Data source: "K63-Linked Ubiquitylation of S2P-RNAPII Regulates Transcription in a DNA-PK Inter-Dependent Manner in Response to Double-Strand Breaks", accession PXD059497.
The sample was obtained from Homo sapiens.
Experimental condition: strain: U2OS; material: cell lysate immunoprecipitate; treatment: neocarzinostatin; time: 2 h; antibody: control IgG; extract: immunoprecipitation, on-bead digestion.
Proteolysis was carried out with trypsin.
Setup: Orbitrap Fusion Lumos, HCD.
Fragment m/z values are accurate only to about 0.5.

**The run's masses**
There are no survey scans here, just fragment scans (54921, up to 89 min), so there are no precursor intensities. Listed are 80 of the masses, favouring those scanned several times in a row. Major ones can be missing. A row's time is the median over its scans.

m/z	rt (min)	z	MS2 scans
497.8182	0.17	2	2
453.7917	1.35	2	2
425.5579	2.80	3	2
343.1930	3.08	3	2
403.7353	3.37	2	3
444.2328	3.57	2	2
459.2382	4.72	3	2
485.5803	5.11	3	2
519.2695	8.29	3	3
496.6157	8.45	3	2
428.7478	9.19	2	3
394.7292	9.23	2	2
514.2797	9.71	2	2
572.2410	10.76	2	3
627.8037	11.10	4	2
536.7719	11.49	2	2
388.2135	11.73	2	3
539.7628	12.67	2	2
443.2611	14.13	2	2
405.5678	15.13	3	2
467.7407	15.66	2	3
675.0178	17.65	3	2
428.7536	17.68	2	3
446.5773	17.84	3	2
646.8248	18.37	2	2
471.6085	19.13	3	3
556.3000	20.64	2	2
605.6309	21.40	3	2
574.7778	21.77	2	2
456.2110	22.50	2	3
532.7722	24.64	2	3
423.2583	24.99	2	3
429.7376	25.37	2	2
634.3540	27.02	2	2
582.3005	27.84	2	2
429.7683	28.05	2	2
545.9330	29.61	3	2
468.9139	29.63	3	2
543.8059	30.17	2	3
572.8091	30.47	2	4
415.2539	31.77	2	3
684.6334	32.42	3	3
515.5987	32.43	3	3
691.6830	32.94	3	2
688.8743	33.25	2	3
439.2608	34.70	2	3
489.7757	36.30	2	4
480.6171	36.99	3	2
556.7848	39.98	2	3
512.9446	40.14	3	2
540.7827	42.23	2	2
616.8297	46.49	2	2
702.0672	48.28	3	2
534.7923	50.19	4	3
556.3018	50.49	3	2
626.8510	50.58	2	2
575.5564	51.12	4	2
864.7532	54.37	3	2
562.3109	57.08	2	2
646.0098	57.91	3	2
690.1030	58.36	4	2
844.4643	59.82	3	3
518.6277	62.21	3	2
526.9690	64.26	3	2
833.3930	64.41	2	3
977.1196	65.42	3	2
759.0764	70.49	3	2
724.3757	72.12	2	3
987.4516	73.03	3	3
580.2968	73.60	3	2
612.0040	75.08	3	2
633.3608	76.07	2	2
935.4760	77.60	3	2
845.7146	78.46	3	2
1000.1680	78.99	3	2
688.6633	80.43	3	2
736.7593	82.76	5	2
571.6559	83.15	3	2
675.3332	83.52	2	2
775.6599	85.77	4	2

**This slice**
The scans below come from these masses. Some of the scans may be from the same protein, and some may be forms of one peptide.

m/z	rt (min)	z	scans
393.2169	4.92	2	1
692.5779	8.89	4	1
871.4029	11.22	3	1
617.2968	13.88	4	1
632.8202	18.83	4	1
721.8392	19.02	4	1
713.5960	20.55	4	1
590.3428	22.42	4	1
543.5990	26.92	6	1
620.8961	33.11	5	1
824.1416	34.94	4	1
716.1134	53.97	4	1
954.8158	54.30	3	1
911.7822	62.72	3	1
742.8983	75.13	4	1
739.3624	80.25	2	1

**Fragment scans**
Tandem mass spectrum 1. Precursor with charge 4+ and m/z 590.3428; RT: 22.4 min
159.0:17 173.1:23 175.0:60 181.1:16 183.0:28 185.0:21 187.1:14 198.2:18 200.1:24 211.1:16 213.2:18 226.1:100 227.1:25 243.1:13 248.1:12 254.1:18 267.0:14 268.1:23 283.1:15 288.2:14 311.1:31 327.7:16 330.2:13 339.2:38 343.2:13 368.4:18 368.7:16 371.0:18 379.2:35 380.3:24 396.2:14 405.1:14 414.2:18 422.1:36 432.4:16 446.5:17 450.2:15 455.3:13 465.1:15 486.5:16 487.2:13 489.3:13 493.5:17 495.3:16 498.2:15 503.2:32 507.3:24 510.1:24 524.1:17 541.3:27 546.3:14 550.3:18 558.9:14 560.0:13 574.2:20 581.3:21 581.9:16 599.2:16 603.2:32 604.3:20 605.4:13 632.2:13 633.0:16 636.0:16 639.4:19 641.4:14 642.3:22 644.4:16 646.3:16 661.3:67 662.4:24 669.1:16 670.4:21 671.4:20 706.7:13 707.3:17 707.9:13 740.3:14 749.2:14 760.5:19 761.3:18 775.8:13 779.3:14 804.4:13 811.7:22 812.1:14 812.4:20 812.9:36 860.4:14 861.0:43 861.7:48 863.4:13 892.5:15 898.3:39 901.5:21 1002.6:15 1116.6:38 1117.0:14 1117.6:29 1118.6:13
Marked peaks:
175.0 y1+ +R
503.2 y5+
661.3 y7+ +AS
760.5 y8+ +V
861.7 y9+ +T
1116.6 y12+ +PGT
558.9 y12++
812.1 y17++
860.4 y18++ +P
226.1 b3+ +PGA
339.2 b4+ +L
639.4 b7+ +TAK
368.7 b8++ +P
670.4 b14++
422.1 b5-H2O+
198.2 a3+
662.4 y7+ iso1
Interpretation: PGALTAKPPLAPKPGTTVASGVTAR
Reliability: 0.99
Competing matches: -
Protein: TBC1 domain family member 10B (TBC1D10B, Q4KMP7)

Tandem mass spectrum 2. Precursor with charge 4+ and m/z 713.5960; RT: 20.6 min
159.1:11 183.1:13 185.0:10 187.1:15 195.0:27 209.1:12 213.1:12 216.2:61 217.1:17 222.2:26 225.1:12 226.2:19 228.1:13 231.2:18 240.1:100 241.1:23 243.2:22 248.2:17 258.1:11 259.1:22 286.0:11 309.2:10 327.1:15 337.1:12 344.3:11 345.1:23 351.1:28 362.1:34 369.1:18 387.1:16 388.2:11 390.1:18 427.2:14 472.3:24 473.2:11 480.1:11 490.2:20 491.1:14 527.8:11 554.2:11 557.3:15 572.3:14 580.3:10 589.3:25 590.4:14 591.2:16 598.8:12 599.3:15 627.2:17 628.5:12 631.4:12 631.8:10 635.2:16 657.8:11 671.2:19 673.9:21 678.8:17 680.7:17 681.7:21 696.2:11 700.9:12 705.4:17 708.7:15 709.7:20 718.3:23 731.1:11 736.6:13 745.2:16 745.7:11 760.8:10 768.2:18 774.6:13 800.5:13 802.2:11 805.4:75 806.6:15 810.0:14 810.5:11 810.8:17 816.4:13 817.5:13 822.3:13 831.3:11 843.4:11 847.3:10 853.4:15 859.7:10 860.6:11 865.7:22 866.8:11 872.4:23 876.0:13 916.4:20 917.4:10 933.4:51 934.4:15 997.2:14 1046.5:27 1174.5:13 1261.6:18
Marked peaks:
248.2 y2+ +TK
362.1 y3+ +N
490.2 y4+ +Q
589.3 y5+ +V
718.3 y6+ +E
805.4 y7+ +S
933.4 y8+ +Q
1046.5 y9+ +L
1174.5 y10+ +K
1261.6 y11+ +S
810.0 y14++ +EEV
258.1 b2+ +EK
387.1 b3+ +E
345.1 y3-NH3+
916.4 y8-NH3+
240.1 b2-H2O+
369.1 b3-H2O+
627.2 b5-H2O+
806.6 y7+ iso1
917.4 y8-NH3+ iso1
934.4 y8+ iso1
Interpretation: EKEEESQNKMEEVSKLQSEVQNTK
Reliability: 0.99
Competing matches: -
Protein: Uveal autoantigen with coiled-coil domains and ankyrin repeats (UACA, Q9BZF9)

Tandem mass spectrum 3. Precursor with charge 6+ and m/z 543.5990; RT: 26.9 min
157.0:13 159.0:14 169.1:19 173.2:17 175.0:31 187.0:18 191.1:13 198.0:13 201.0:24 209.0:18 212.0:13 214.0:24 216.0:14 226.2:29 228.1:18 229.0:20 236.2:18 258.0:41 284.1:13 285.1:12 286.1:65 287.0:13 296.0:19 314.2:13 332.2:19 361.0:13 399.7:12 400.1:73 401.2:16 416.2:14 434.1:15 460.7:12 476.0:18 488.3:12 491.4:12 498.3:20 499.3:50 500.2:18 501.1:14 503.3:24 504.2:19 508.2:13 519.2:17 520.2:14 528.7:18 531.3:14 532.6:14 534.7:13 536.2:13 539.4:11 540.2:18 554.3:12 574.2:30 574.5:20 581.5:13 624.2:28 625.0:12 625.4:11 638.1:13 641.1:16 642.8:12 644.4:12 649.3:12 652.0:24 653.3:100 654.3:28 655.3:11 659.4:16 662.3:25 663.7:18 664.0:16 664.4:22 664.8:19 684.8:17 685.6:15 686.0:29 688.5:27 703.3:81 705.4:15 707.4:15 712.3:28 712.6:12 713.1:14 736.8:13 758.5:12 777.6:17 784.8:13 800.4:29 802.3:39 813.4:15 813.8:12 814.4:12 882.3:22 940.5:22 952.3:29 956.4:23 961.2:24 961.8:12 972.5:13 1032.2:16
Marked peaks:
662.3 y5+
940.5 y7+ +YD
961.2 y16++
1032.2 y18++ +AA
400.1 b3+ +RQD
499.3 b4+ +V
653.3 b6+ +PG
703.3 b16-H2O++
712.3 b16++ or y19+++
159.0 Imm-W
401.2 b3+ iso1
500.2 b4+ iso1
654.3 b6+ iso1
Interpretation: RQDVPGPASSGAAAASAHAADWNKYDDRLMK
Reliability: 0.99
Competing matches: -
Protein: Uveal autoantigen with coiled-coil domains and ankyrin repeats (UACA, Q9BZF9)

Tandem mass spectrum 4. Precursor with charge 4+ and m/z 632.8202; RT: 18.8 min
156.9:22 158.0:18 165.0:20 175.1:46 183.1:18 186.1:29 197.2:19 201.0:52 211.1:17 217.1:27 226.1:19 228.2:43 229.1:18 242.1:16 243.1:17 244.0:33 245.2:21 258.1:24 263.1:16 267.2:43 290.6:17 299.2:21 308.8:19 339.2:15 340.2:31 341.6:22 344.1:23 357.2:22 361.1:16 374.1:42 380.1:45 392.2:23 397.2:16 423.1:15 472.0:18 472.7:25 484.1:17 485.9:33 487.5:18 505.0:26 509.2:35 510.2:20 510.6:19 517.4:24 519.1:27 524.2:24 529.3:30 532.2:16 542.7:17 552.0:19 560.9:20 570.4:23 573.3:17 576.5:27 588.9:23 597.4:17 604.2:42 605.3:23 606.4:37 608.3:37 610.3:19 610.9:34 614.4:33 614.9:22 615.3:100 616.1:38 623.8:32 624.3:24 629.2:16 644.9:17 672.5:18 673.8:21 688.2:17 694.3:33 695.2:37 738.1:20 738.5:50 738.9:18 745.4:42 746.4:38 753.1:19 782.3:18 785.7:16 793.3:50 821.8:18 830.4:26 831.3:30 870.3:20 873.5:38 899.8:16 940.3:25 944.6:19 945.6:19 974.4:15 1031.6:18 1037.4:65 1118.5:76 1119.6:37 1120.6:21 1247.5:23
Marked peaks:
175.1 y1+ +R
517.4 y4+ +TQL
308.8 y5++ +V
745.4 y6+ +E
873.5 y7+ +K
944.6 y8+ +A
472.7 y8++
1031.6 y9+ +S
1118.5 y10+ +S
623.8 y11++ +Q
673.8 y12++ +V
738.1 y13++ +E
830.4 y15++ +GQ
243.1 b2+ +IE
380.1 b3+ +H
509.2 b4+ +E
608.3 b5+ +V
695.2 b6+ +S
782.3 b7+ +S
793.3 b15++
1037.4 b10-NH3+
1119.6 y10+ iso1
Interpretation: IEHEVSSSGQEVQSSAKEVTQLR
Reliability: 0.99
Competing matches: -
Protein: Keratin, type I cytoskeletal 9 (KRT9, P35527) (or a close relative), a common contaminant

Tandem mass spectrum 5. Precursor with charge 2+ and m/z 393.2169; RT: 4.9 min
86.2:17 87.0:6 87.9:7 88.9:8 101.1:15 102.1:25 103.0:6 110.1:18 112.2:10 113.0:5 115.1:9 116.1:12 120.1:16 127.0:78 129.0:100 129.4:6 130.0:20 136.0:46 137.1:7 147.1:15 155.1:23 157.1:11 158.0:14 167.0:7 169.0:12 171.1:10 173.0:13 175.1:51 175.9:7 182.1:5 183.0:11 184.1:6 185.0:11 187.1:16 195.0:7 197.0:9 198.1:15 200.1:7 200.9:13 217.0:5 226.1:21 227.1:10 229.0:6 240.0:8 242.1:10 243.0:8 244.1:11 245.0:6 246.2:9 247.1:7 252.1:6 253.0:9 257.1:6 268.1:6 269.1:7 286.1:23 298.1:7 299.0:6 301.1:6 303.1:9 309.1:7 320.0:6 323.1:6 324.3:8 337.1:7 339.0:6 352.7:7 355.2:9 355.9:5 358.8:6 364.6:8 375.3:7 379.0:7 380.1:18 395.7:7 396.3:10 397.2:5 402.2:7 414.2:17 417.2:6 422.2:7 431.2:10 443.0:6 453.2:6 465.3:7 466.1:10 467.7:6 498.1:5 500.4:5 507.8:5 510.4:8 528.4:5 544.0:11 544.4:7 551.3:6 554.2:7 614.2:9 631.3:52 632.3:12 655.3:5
Marked peaks:
175.1 y1+ +R
303.1 y2+ +Q
431.2 y3+ +Q
631.3 y5+ +SL
155.1 b2+ +GP
242.1 b3+ +S
355.2 b4+ +L
157.1 y1-H2O+
286.1 y2-NH3+
337.1 b4-H2O+
466.1 b5-NH3+
127.0 a2+
86.2 Imm-L/I
632.3 y5+ iso1
Interpretation: GPSLQQR
Reliability: 0.98
Competing matches: -
Protein: Uveal autoantigen with coiled-coil domains and ankyrin repeats (UACA, Q9BZF9)

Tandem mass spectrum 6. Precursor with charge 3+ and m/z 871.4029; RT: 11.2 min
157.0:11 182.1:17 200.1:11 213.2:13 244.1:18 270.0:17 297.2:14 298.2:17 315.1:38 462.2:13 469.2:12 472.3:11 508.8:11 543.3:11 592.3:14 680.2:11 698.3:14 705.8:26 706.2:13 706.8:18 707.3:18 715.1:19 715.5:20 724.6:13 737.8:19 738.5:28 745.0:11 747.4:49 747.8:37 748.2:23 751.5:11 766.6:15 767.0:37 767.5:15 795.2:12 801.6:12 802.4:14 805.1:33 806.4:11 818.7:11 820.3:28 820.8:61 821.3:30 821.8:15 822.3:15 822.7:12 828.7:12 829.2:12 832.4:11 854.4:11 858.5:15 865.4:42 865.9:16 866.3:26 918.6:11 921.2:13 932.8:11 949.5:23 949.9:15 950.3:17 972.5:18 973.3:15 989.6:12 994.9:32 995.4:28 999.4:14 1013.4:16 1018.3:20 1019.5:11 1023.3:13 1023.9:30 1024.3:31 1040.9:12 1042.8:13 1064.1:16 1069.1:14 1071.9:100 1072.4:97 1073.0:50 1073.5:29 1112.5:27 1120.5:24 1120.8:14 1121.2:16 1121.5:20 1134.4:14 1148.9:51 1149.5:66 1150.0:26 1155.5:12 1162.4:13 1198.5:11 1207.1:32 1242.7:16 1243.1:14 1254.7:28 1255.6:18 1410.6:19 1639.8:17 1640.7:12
Marked peaks:
999.4 y8+
1254.7 y11+ +PSA
1410.6 y12+ +R
705.8 y12++
1639.8 y15+ +GGD
820.8 y15++
994.9 y18++ +PHD
1023.9 y19++ +G
1071.9 y20++ +P
1120.5 y21++ +P
747.4 y21+++
1149.5 y22++ +G
766.6 y22+++
805.1 y23+++ +D
828.7 y24+++ +A
200.1 b2+ +KA
315.1 b3+ +D
469.2 b5+ +GP
972.5 b10+
182.1 b2-H2O+
297.2 b3-H2O+
298.2 b3-NH3+
865.4 precursor-H2O+++
1255.6 y11+ iso1
1640.7 y15+ iso1
Interpretation: KADGPPGPHDGGDRPSAEARQDAYF at M+1
Reliability: 0.90
Competing matches: -
Protein: TBC1 domain family member 10B (TBC1D10B, Q4KMP7)

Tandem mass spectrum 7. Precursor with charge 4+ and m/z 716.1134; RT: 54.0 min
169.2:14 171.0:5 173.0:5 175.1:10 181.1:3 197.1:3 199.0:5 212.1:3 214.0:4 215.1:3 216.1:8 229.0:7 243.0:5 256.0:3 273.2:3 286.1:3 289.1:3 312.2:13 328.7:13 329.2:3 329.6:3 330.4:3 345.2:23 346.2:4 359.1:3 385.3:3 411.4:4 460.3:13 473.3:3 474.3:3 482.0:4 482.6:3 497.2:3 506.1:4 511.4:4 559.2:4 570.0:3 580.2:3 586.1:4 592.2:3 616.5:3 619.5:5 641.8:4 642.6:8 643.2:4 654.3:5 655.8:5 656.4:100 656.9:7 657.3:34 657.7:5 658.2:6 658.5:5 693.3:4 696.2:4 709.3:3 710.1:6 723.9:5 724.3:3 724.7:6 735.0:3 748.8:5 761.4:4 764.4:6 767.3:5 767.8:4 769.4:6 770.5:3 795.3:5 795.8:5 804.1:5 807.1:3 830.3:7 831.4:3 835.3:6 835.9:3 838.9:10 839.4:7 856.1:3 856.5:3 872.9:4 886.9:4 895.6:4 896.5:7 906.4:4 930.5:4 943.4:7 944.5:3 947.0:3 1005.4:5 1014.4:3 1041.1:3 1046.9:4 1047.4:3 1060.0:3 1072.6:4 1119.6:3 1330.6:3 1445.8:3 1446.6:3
Marked peaks:
175.1 y1+ +R
345.2 y3+ +VA
460.3 y4+ +D
656.4 y6+ +PV
328.7 y6++
769.4 y7+ +I
856.5 y8+ +S
943.4 y9+ +S
1072.6 y10+ +E
473.3 b4+
693.3 b6+ +YG
1445.8 b13+
838.9 b16++ +SGS
895.6 b17++ +L
212.1 b2-H2O+
770.5 y7+ iso1
944.5 y9+ iso1
Interpretation: KTDKYGFLGGSQYSGSLESSIPVDVAR
Reliability: 0.99
Competing matches: -
Protein: TBC1 domain family member 10B (TBC1D10B, Q4KMP7)

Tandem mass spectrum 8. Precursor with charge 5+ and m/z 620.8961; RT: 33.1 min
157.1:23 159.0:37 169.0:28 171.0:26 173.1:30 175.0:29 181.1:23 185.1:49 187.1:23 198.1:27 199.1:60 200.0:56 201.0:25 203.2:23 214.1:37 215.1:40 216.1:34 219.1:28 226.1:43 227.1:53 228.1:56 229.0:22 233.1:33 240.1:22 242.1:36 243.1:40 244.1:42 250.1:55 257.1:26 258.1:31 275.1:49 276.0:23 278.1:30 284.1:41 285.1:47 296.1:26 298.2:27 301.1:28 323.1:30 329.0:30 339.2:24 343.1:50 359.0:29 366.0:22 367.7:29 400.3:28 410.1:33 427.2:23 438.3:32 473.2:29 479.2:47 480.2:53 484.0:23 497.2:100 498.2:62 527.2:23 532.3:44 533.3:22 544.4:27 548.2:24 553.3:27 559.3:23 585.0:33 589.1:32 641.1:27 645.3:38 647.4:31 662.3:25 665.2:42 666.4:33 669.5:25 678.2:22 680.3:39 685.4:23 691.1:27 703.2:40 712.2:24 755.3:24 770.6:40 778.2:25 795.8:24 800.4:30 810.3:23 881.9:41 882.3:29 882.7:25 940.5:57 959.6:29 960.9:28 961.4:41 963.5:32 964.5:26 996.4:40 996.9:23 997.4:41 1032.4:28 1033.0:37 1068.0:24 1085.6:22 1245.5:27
Against scan 3, the neutral mass is about 156.11 Da lighter. The peaks in common include scan 3's y5+, y7+, y16++ and y18++. Moved by the same mass: scan 3's b3+ to 244.1 (b2+ here), b4+ to 343.1 (b3+ here), b6+ to 497.2 (b5+ here).
Marked peaks:
278.1 y2+ +MK
662.3 y5+ +DRL
940.5 y7+ +YD
961.4 y16++
996.4 y17++ +A
1032.4 y18++ +A
244.1 b2+ +QD
343.1 b3+ +V
497.2 b5+ +PG
226.1 b2-H2O+
479.2 b5-H2O+
800.4 b19-H2O++
159.0 Imm-W
Interpretation: QDVPGPASSGAAAASAHAADWNKYDDRLMK
Reliability: 0.90
Competing matches: -
Protein: Uveal autoantigen with coiled-coil domains and ankyrin repeats (UACA, Q9BZF9)

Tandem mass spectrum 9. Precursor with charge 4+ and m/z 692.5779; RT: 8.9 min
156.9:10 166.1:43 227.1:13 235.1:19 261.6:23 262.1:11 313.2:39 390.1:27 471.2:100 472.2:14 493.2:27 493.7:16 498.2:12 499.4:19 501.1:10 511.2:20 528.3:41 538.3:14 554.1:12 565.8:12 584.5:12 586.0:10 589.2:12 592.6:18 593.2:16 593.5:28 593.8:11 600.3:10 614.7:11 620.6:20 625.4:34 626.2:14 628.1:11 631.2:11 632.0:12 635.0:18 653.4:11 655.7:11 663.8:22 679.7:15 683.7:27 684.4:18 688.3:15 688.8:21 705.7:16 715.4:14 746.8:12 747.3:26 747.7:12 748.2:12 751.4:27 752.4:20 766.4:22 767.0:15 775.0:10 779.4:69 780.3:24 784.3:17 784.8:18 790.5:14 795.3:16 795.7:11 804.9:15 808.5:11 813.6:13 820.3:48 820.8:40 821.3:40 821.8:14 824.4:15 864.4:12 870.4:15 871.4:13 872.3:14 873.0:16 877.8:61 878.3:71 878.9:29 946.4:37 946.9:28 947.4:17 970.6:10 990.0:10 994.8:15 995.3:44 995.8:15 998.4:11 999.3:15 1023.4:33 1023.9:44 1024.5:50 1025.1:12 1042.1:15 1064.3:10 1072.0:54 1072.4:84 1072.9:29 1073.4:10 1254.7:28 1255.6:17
Marked peaks:
166.1 y1+ +F
870.4 y7+
999.3 y8+ +E
1254.7 y11+ +PSA
820.3 y15++
878.3 y16++ +D
946.4 y17++ +H
995.3 y18++ +P
1023.9 y19++ +G
1072.4 y20++ +P
471.2 b4+
528.3 b5+ +G
625.4 b6+ +P
313.2 b6++
779.4 b8+ +PG
593.5 b12++
511.2 b5-NH3+
472.2 b4+ iso1
780.3 b8+ iso1
1255.6 y11+ iso1
Interpretation: RKADGPPGPHDGGDRPSAEARQDAYF
Reliability: 0.99
Competing matches: -
Protein: TBC1 domain family member 10B (TBC1D10B, Q4KMP7)

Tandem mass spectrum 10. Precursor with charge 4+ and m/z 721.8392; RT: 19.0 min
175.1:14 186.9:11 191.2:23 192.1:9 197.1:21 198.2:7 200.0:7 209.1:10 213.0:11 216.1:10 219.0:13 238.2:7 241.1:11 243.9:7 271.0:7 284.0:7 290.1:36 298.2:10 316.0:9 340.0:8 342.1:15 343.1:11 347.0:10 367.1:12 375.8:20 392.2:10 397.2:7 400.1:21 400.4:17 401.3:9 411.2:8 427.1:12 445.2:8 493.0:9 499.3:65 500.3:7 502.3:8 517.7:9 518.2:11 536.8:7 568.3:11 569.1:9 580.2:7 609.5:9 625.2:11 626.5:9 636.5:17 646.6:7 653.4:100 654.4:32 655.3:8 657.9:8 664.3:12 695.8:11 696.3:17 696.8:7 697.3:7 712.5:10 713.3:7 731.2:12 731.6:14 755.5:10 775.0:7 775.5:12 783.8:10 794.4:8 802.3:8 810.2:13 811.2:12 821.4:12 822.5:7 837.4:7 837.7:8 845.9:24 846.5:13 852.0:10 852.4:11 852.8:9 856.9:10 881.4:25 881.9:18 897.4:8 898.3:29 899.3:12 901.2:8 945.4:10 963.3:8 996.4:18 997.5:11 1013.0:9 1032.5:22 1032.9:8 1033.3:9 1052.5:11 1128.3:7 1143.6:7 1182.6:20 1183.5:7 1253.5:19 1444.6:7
Relative to scan 3, the neutral mass is about 372.22 Da lighter. Recurring here: scan 3's b3+, b4+ and b6+. Moved by the same mass, divided by the ion's charge: that scan's y5+ to 290.1 (y2+ here), y16++ to 775.0 (y13++ here), y18++ to 845.9 (y15++ here).
Marked peaks:
175.1 y1+ +R
290.1 y2+ +D
696.3 y5+ +KYD
996.4 y7+ +WN
1182.6 y9+ +AD
1253.5 y10+ +A
695.8 y11++ +H
775.0 y13++ +SA
845.9 y15++ +AA
881.4 y16++ +A
1032.5 y20++
400.1 b3+ +RQD
499.3 b4+ +V
653.4 b6+ +PG
375.8 b7++ +P
821.4 b8+ +A
411.2 b8++
1052.5 b11+ +SSG
852.4 b19++
1444.6 y12-NH3+
568.3 y4+ or a5+
712.5 b16++ or y21+++
945.4 y18++ or b21++
500.3 b4+ iso1
654.4 b6+ iso1
822.5 b8+ iso1
997.5 y7+ iso1
1183.5 y9+ iso1
Interpretation: RQDVPGPASSGAAAASAHAADWNKYDDR
Reliability: 0.99
Competing matches: -
Protein: Uveal autoantigen with coiled-coil domains and ankyrin repeats (UACA, Q9BZF9)

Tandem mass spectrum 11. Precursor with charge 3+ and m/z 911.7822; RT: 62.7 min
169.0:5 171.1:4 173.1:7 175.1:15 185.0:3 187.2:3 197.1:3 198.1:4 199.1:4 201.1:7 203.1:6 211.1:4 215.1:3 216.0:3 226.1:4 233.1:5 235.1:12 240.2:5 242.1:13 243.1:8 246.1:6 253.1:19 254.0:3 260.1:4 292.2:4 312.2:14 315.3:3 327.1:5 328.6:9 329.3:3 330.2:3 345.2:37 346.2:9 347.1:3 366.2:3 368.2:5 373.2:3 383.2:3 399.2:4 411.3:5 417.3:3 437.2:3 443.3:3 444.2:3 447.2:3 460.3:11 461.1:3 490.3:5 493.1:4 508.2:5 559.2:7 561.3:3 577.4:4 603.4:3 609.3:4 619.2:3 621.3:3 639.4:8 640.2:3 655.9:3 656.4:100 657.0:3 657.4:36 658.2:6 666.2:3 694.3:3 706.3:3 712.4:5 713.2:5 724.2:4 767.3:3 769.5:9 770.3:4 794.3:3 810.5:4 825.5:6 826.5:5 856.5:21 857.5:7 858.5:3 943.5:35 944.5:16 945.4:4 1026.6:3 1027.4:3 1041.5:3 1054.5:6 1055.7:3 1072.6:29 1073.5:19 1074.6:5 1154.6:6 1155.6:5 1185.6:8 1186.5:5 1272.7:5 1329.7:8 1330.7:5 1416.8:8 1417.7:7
Compared with scan 7, this peptide measures about 128.10 Da lighter. Shared peaks include scan 7's y1+, y4+, y6+, y6++, y7+, y8+, y9+ and y10+.
Marked peaks:
175.1 y1+ +R
246.1 y2+ +A
460.3 y4+ +DV
559.2 y5+ +V
656.4 y6+ +P
328.6 y6++
769.5 y7+ +I
856.5 y8+ +S
943.5 y9+ +S
1072.6 y10+ +E
1185.6 y11+ +L
1272.7 y12+ +S
1329.7 y13+ +G
1416.8 y14+ +S
508.2 b4+
712.4 b6+ +GF
825.5 b7+ +L
1026.6 b10+ +GGS
1154.6 b11+ +Q
639.4 y6-NH3+
1054.5 y10-H2O+
345.2 y3+ or b3+
461.1 y4+ iso1
770.3 y7+ iso1
857.5 y8+ iso1
944.5 y9+ iso1
1055.7 y10-H2O+ iso1
1073.5 y10+ iso1
1155.6 b11+ iso1
1186.5 y11+ iso1
1330.7 y13+ iso1
1417.7 y14+ iso1
Interpretation: TDKYGFLGGSQYSGSLESSIPVDVAR
Reliability: 0.99
Competing matches: -
Protein: TBC1 domain family member 10B (TBC1D10B, Q4KMP7)

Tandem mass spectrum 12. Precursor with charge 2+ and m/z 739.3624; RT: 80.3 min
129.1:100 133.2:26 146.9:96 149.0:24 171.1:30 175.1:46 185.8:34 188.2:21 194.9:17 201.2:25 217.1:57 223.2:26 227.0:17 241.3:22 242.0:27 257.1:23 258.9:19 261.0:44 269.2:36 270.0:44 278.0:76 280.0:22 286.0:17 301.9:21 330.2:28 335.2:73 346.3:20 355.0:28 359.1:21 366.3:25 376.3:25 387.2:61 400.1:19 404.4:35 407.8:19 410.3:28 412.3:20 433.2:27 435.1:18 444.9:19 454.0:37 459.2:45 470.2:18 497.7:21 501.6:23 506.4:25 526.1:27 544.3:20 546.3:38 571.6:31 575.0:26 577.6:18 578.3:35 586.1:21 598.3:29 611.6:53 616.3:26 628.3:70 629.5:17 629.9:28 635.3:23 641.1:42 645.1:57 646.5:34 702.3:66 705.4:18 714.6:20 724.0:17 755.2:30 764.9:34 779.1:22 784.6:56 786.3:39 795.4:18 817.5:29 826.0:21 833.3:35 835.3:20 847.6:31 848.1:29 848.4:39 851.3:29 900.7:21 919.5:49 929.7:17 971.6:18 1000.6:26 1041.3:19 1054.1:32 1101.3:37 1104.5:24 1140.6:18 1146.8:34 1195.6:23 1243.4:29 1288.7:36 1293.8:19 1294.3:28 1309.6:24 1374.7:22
Marked peaks: none
Interpretation: no confident match

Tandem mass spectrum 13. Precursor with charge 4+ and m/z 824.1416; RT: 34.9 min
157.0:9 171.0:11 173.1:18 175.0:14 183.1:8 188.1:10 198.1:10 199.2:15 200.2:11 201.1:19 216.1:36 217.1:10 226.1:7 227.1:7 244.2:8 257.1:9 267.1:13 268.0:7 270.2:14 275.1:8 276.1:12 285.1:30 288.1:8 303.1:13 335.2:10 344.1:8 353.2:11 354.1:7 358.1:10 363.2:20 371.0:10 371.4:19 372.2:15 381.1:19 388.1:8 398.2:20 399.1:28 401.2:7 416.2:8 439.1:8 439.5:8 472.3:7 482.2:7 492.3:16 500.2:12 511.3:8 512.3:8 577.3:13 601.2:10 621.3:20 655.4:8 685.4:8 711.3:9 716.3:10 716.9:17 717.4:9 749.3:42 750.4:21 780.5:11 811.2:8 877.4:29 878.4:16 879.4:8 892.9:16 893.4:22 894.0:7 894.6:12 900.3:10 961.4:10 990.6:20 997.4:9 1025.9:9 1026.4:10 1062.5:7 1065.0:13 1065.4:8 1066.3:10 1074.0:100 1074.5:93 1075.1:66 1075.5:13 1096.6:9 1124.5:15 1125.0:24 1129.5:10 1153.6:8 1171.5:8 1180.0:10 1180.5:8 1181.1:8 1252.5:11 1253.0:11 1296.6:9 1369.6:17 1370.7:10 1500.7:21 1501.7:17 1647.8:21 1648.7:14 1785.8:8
Marked peaks:
175.0 y1+ +R
276.1 y2+ +T
363.2 y3+ +S
492.3 y4+ +E
621.3 y5+ +E
749.3 y6+ +Q
877.4 y7+ +K
990.6 y8+ +L
1153.6 y9+ +Y
577.3 y9++
1369.6 y11+ +SE
1500.7 y12+ +M
1647.8 y13+ +F
892.9 y14++ +H
961.4 y15++ +H
1025.9 y17++ +GA
1074.0 y18++ +P
1125.0 y19++ +T
1252.5 y22++ +GAQ
1296.6 y23++ +S
216.1 b2+ +QS
303.1 b3+ +S
416.2 b4+ +L
198.1 b2-H2O+
285.1 b3-H2O+
398.2 b4-H2O+
511.3 b5-H2O+
900.3 b10-H2O+
1129.5 b12-H2O+
188.1 a2+
275.1 a3+
685.4 b7-H2O+ or y11++
997.4 y16++ or b20-H2O++
750.4 y6+ iso1
878.4 y7+ iso1
1370.7 y11+ iso1
1501.7 y12+ iso1
1648.7 y13+ iso1
Interpretation: QSSLLSSSGAQTPGAHHFMSEYLKQEESTR
Reliability: 0.99
Competing matches: -
Protein: Mediator of RNA polymerase II transcription subunit 26 (MED26, O95402)

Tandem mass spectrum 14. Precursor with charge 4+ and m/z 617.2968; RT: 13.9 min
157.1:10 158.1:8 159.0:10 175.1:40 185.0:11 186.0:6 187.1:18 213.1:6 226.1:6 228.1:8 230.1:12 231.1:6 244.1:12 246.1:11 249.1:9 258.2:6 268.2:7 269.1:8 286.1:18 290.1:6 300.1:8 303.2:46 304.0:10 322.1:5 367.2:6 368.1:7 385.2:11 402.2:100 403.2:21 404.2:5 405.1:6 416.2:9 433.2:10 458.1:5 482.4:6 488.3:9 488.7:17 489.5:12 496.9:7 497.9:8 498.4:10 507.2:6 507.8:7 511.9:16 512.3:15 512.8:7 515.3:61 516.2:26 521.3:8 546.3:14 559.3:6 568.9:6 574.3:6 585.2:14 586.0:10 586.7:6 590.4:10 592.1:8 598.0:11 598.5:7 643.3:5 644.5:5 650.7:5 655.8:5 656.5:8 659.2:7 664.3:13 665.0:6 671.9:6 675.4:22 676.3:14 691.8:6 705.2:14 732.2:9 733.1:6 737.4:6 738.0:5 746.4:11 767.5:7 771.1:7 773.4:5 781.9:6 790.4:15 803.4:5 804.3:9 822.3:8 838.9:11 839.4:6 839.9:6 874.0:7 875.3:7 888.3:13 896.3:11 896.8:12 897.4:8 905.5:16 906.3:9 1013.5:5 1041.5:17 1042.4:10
Marked peaks:
175.1 y1+ +R
303.2 y2+ +Q
402.2 y3+ +V
515.3 y4+ +L
675.4 y5+ +C[Carbamidomethyl]
790.4 y6+ +D
905.5 y7+ +D
433.2 b3+ +FER
546.3 b4+ +L
643.3 b5+ +P
803.4 b6+ +C[Carbamidomethyl]
1041.5 b8+ +TH
664.3 b11++ +KGT
838.9 b14++ +YAD
896.3 b15++ +D
157.1 y1-H2O+
385.2 y3-NH3+
416.2 b3-NH3+
403.2 y3+ iso1
516.2 y4+ iso1
906.3 y7+ iso1
1042.4 b8+ iso1
Interpretation: FERLPC[Carbamidomethyl]THKGTYADDC[Carbamidomethyl]LVQR
Reliability: 0.99
Competing matches: -
Protein: rRNA-processing protein FCF1 homolog (FCF1, Q9Y324)

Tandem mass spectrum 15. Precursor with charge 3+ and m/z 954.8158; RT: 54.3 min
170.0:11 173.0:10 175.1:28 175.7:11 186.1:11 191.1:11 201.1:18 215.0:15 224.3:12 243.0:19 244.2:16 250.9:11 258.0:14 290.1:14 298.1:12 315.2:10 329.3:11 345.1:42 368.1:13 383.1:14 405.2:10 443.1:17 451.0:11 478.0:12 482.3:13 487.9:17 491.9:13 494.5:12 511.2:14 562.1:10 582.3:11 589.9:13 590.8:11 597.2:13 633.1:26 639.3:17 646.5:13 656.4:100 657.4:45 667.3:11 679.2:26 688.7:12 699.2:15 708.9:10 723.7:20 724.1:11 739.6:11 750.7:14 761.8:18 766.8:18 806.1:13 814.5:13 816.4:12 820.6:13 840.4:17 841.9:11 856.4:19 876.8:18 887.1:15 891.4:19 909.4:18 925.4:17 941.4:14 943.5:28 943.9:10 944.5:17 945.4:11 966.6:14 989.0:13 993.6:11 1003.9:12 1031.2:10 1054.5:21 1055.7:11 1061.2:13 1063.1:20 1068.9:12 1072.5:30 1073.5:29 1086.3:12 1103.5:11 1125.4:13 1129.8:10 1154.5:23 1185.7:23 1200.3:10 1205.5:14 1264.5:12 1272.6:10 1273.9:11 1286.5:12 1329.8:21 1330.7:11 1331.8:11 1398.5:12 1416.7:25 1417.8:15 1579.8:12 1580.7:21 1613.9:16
Marked peaks:
175.1 y1+ +R
656.4 y6+
856.4 y8+ +SI
943.5 y9+ +S
1072.5 y10+ +E
1185.7 y11+ +L
1272.6 y12+ +S
1329.8 y13+ +G
1416.7 y14+ +S
708.9 y14++
1579.8 y15+ +Y
840.4 b7+
1154.5 b11+
766.8 b14++ +QYS
1103.5 b21++
1054.5 y10-H2O+
345.1 b3+ or y3+
657.4 y6+ iso1
1055.7 y10-H2O+ iso1
1330.7 y13+ iso1
1417.8 y14+ iso1
Interpretation: KTDKYGFLGGSQYSGSLESSIPVDVAR at M+1
Reliability: 0.99
Competing matches: -
Protein: TBC1 domain family member 10B (TBC1D10B, Q4KMP7)

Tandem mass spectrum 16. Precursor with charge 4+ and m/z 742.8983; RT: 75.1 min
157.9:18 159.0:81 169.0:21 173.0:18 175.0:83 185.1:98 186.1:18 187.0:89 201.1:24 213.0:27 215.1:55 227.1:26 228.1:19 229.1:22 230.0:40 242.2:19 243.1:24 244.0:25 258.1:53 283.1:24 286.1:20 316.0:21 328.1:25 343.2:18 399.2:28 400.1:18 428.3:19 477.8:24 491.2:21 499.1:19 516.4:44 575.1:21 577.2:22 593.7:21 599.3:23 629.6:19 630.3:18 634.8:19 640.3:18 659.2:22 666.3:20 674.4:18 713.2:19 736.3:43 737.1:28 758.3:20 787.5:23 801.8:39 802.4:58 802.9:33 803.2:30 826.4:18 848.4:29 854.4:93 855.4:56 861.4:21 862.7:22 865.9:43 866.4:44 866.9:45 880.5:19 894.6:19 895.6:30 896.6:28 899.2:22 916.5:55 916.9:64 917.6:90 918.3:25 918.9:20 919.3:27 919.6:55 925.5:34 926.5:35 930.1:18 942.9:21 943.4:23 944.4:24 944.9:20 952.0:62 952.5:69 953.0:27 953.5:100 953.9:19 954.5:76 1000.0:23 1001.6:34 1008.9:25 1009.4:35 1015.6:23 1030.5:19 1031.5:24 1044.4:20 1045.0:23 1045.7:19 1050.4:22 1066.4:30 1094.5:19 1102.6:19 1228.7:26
Marked peaks:
175.0 y1+ +R
516.4 y4+ +LID
917.6 y7+ +C[Carbamidomethyl]QL
1030.5 y8+ +I
1228.7 y10+ +PT
802.4 y13++ +MSR
866.4 y14++ +Q
916.9 y15++ +T
952.0 y16++ +A
215.1 b2+ +DV
854.4 b8+
953.5 b9+ +V
1066.4 b10+ +L
919.6 b17++
187.0 a2+
826.4 a8+
855.4 b8+ iso1
Interpretation: DVDGRTPLVLATQMSRPTIC[Carbamidomethyl]QLLIDR
Reliability: 0.99
Competing matches: -
Protein: Uveal autoantigen with coiled-coil domains and ankyrin repeats (UACA, Q9BZF9)

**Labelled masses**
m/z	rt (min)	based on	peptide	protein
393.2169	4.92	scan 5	GPSLQQR	UACA
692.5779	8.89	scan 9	RKADGPPGPHDGGDRPSAEARQDAYF	TBC1D10B
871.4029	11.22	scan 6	KADGPPGPHDGGDRPSAEARQDAYF at M+1	TBC1D10B
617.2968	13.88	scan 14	FERLPC[Carbamidomethyl]THKGTYADDC[Carbamidomethyl]LVQR	FCF1
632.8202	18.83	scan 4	IEHEVSSSGQEVQSSAKEVTQLR	KRT9 (or a close relative), a contaminant
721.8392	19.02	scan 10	RQDVPGPASSGAAAASAHAADWNKYDDR	UACA
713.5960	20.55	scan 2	EKEEESQNKMEEVSKLQSEVQNTK	UACA
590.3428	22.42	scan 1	PGALTAKPPLAPKPGTTVASGVTAR	TBC1D10B
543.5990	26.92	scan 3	RQDVPGPASSGAAAASAHAADWNKYDDRLMK	UACA
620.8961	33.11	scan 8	QDVPGPASSGAAAASAHAADWNKYDDRLMK	UACA
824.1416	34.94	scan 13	QSSLLSSSGAQTPGAHHFMSEYLKQEESTR	MED26
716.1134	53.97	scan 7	KTDKYGFLGGSQYSGSLESSIPVDVAR	TBC1D10B
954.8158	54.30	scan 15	KTDKYGFLGGSQYSGSLESSIPVDVAR at M+1	TBC1D10B
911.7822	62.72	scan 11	TDKYGFLGGSQYSGSLESSIPVDVAR	TBC1D10B
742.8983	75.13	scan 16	DVDGRTPLVLATQMSRPTIC[Carbamidomethyl]QLLIDR	UACA
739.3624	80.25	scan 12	not assigned	-

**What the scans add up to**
- Scans 1, 6, 7, 9, 11 and 15: 5 peptides of TBC1 domain family member 10B (TBC1D10B, Q4KMP7). These scans cover residues 162-186, 303-329 and 783-808 of its 808 residues.
- Scans 2, 3, 5, 8, 10 and 16: 6 peptides of Uveal autoantigen with coiled-coil domains and ankyrin repeats (UACA, Q9BZF9). These scans cover residues 10-40, 164-189, 269-275 and 1189-1212 of its 1416 residues.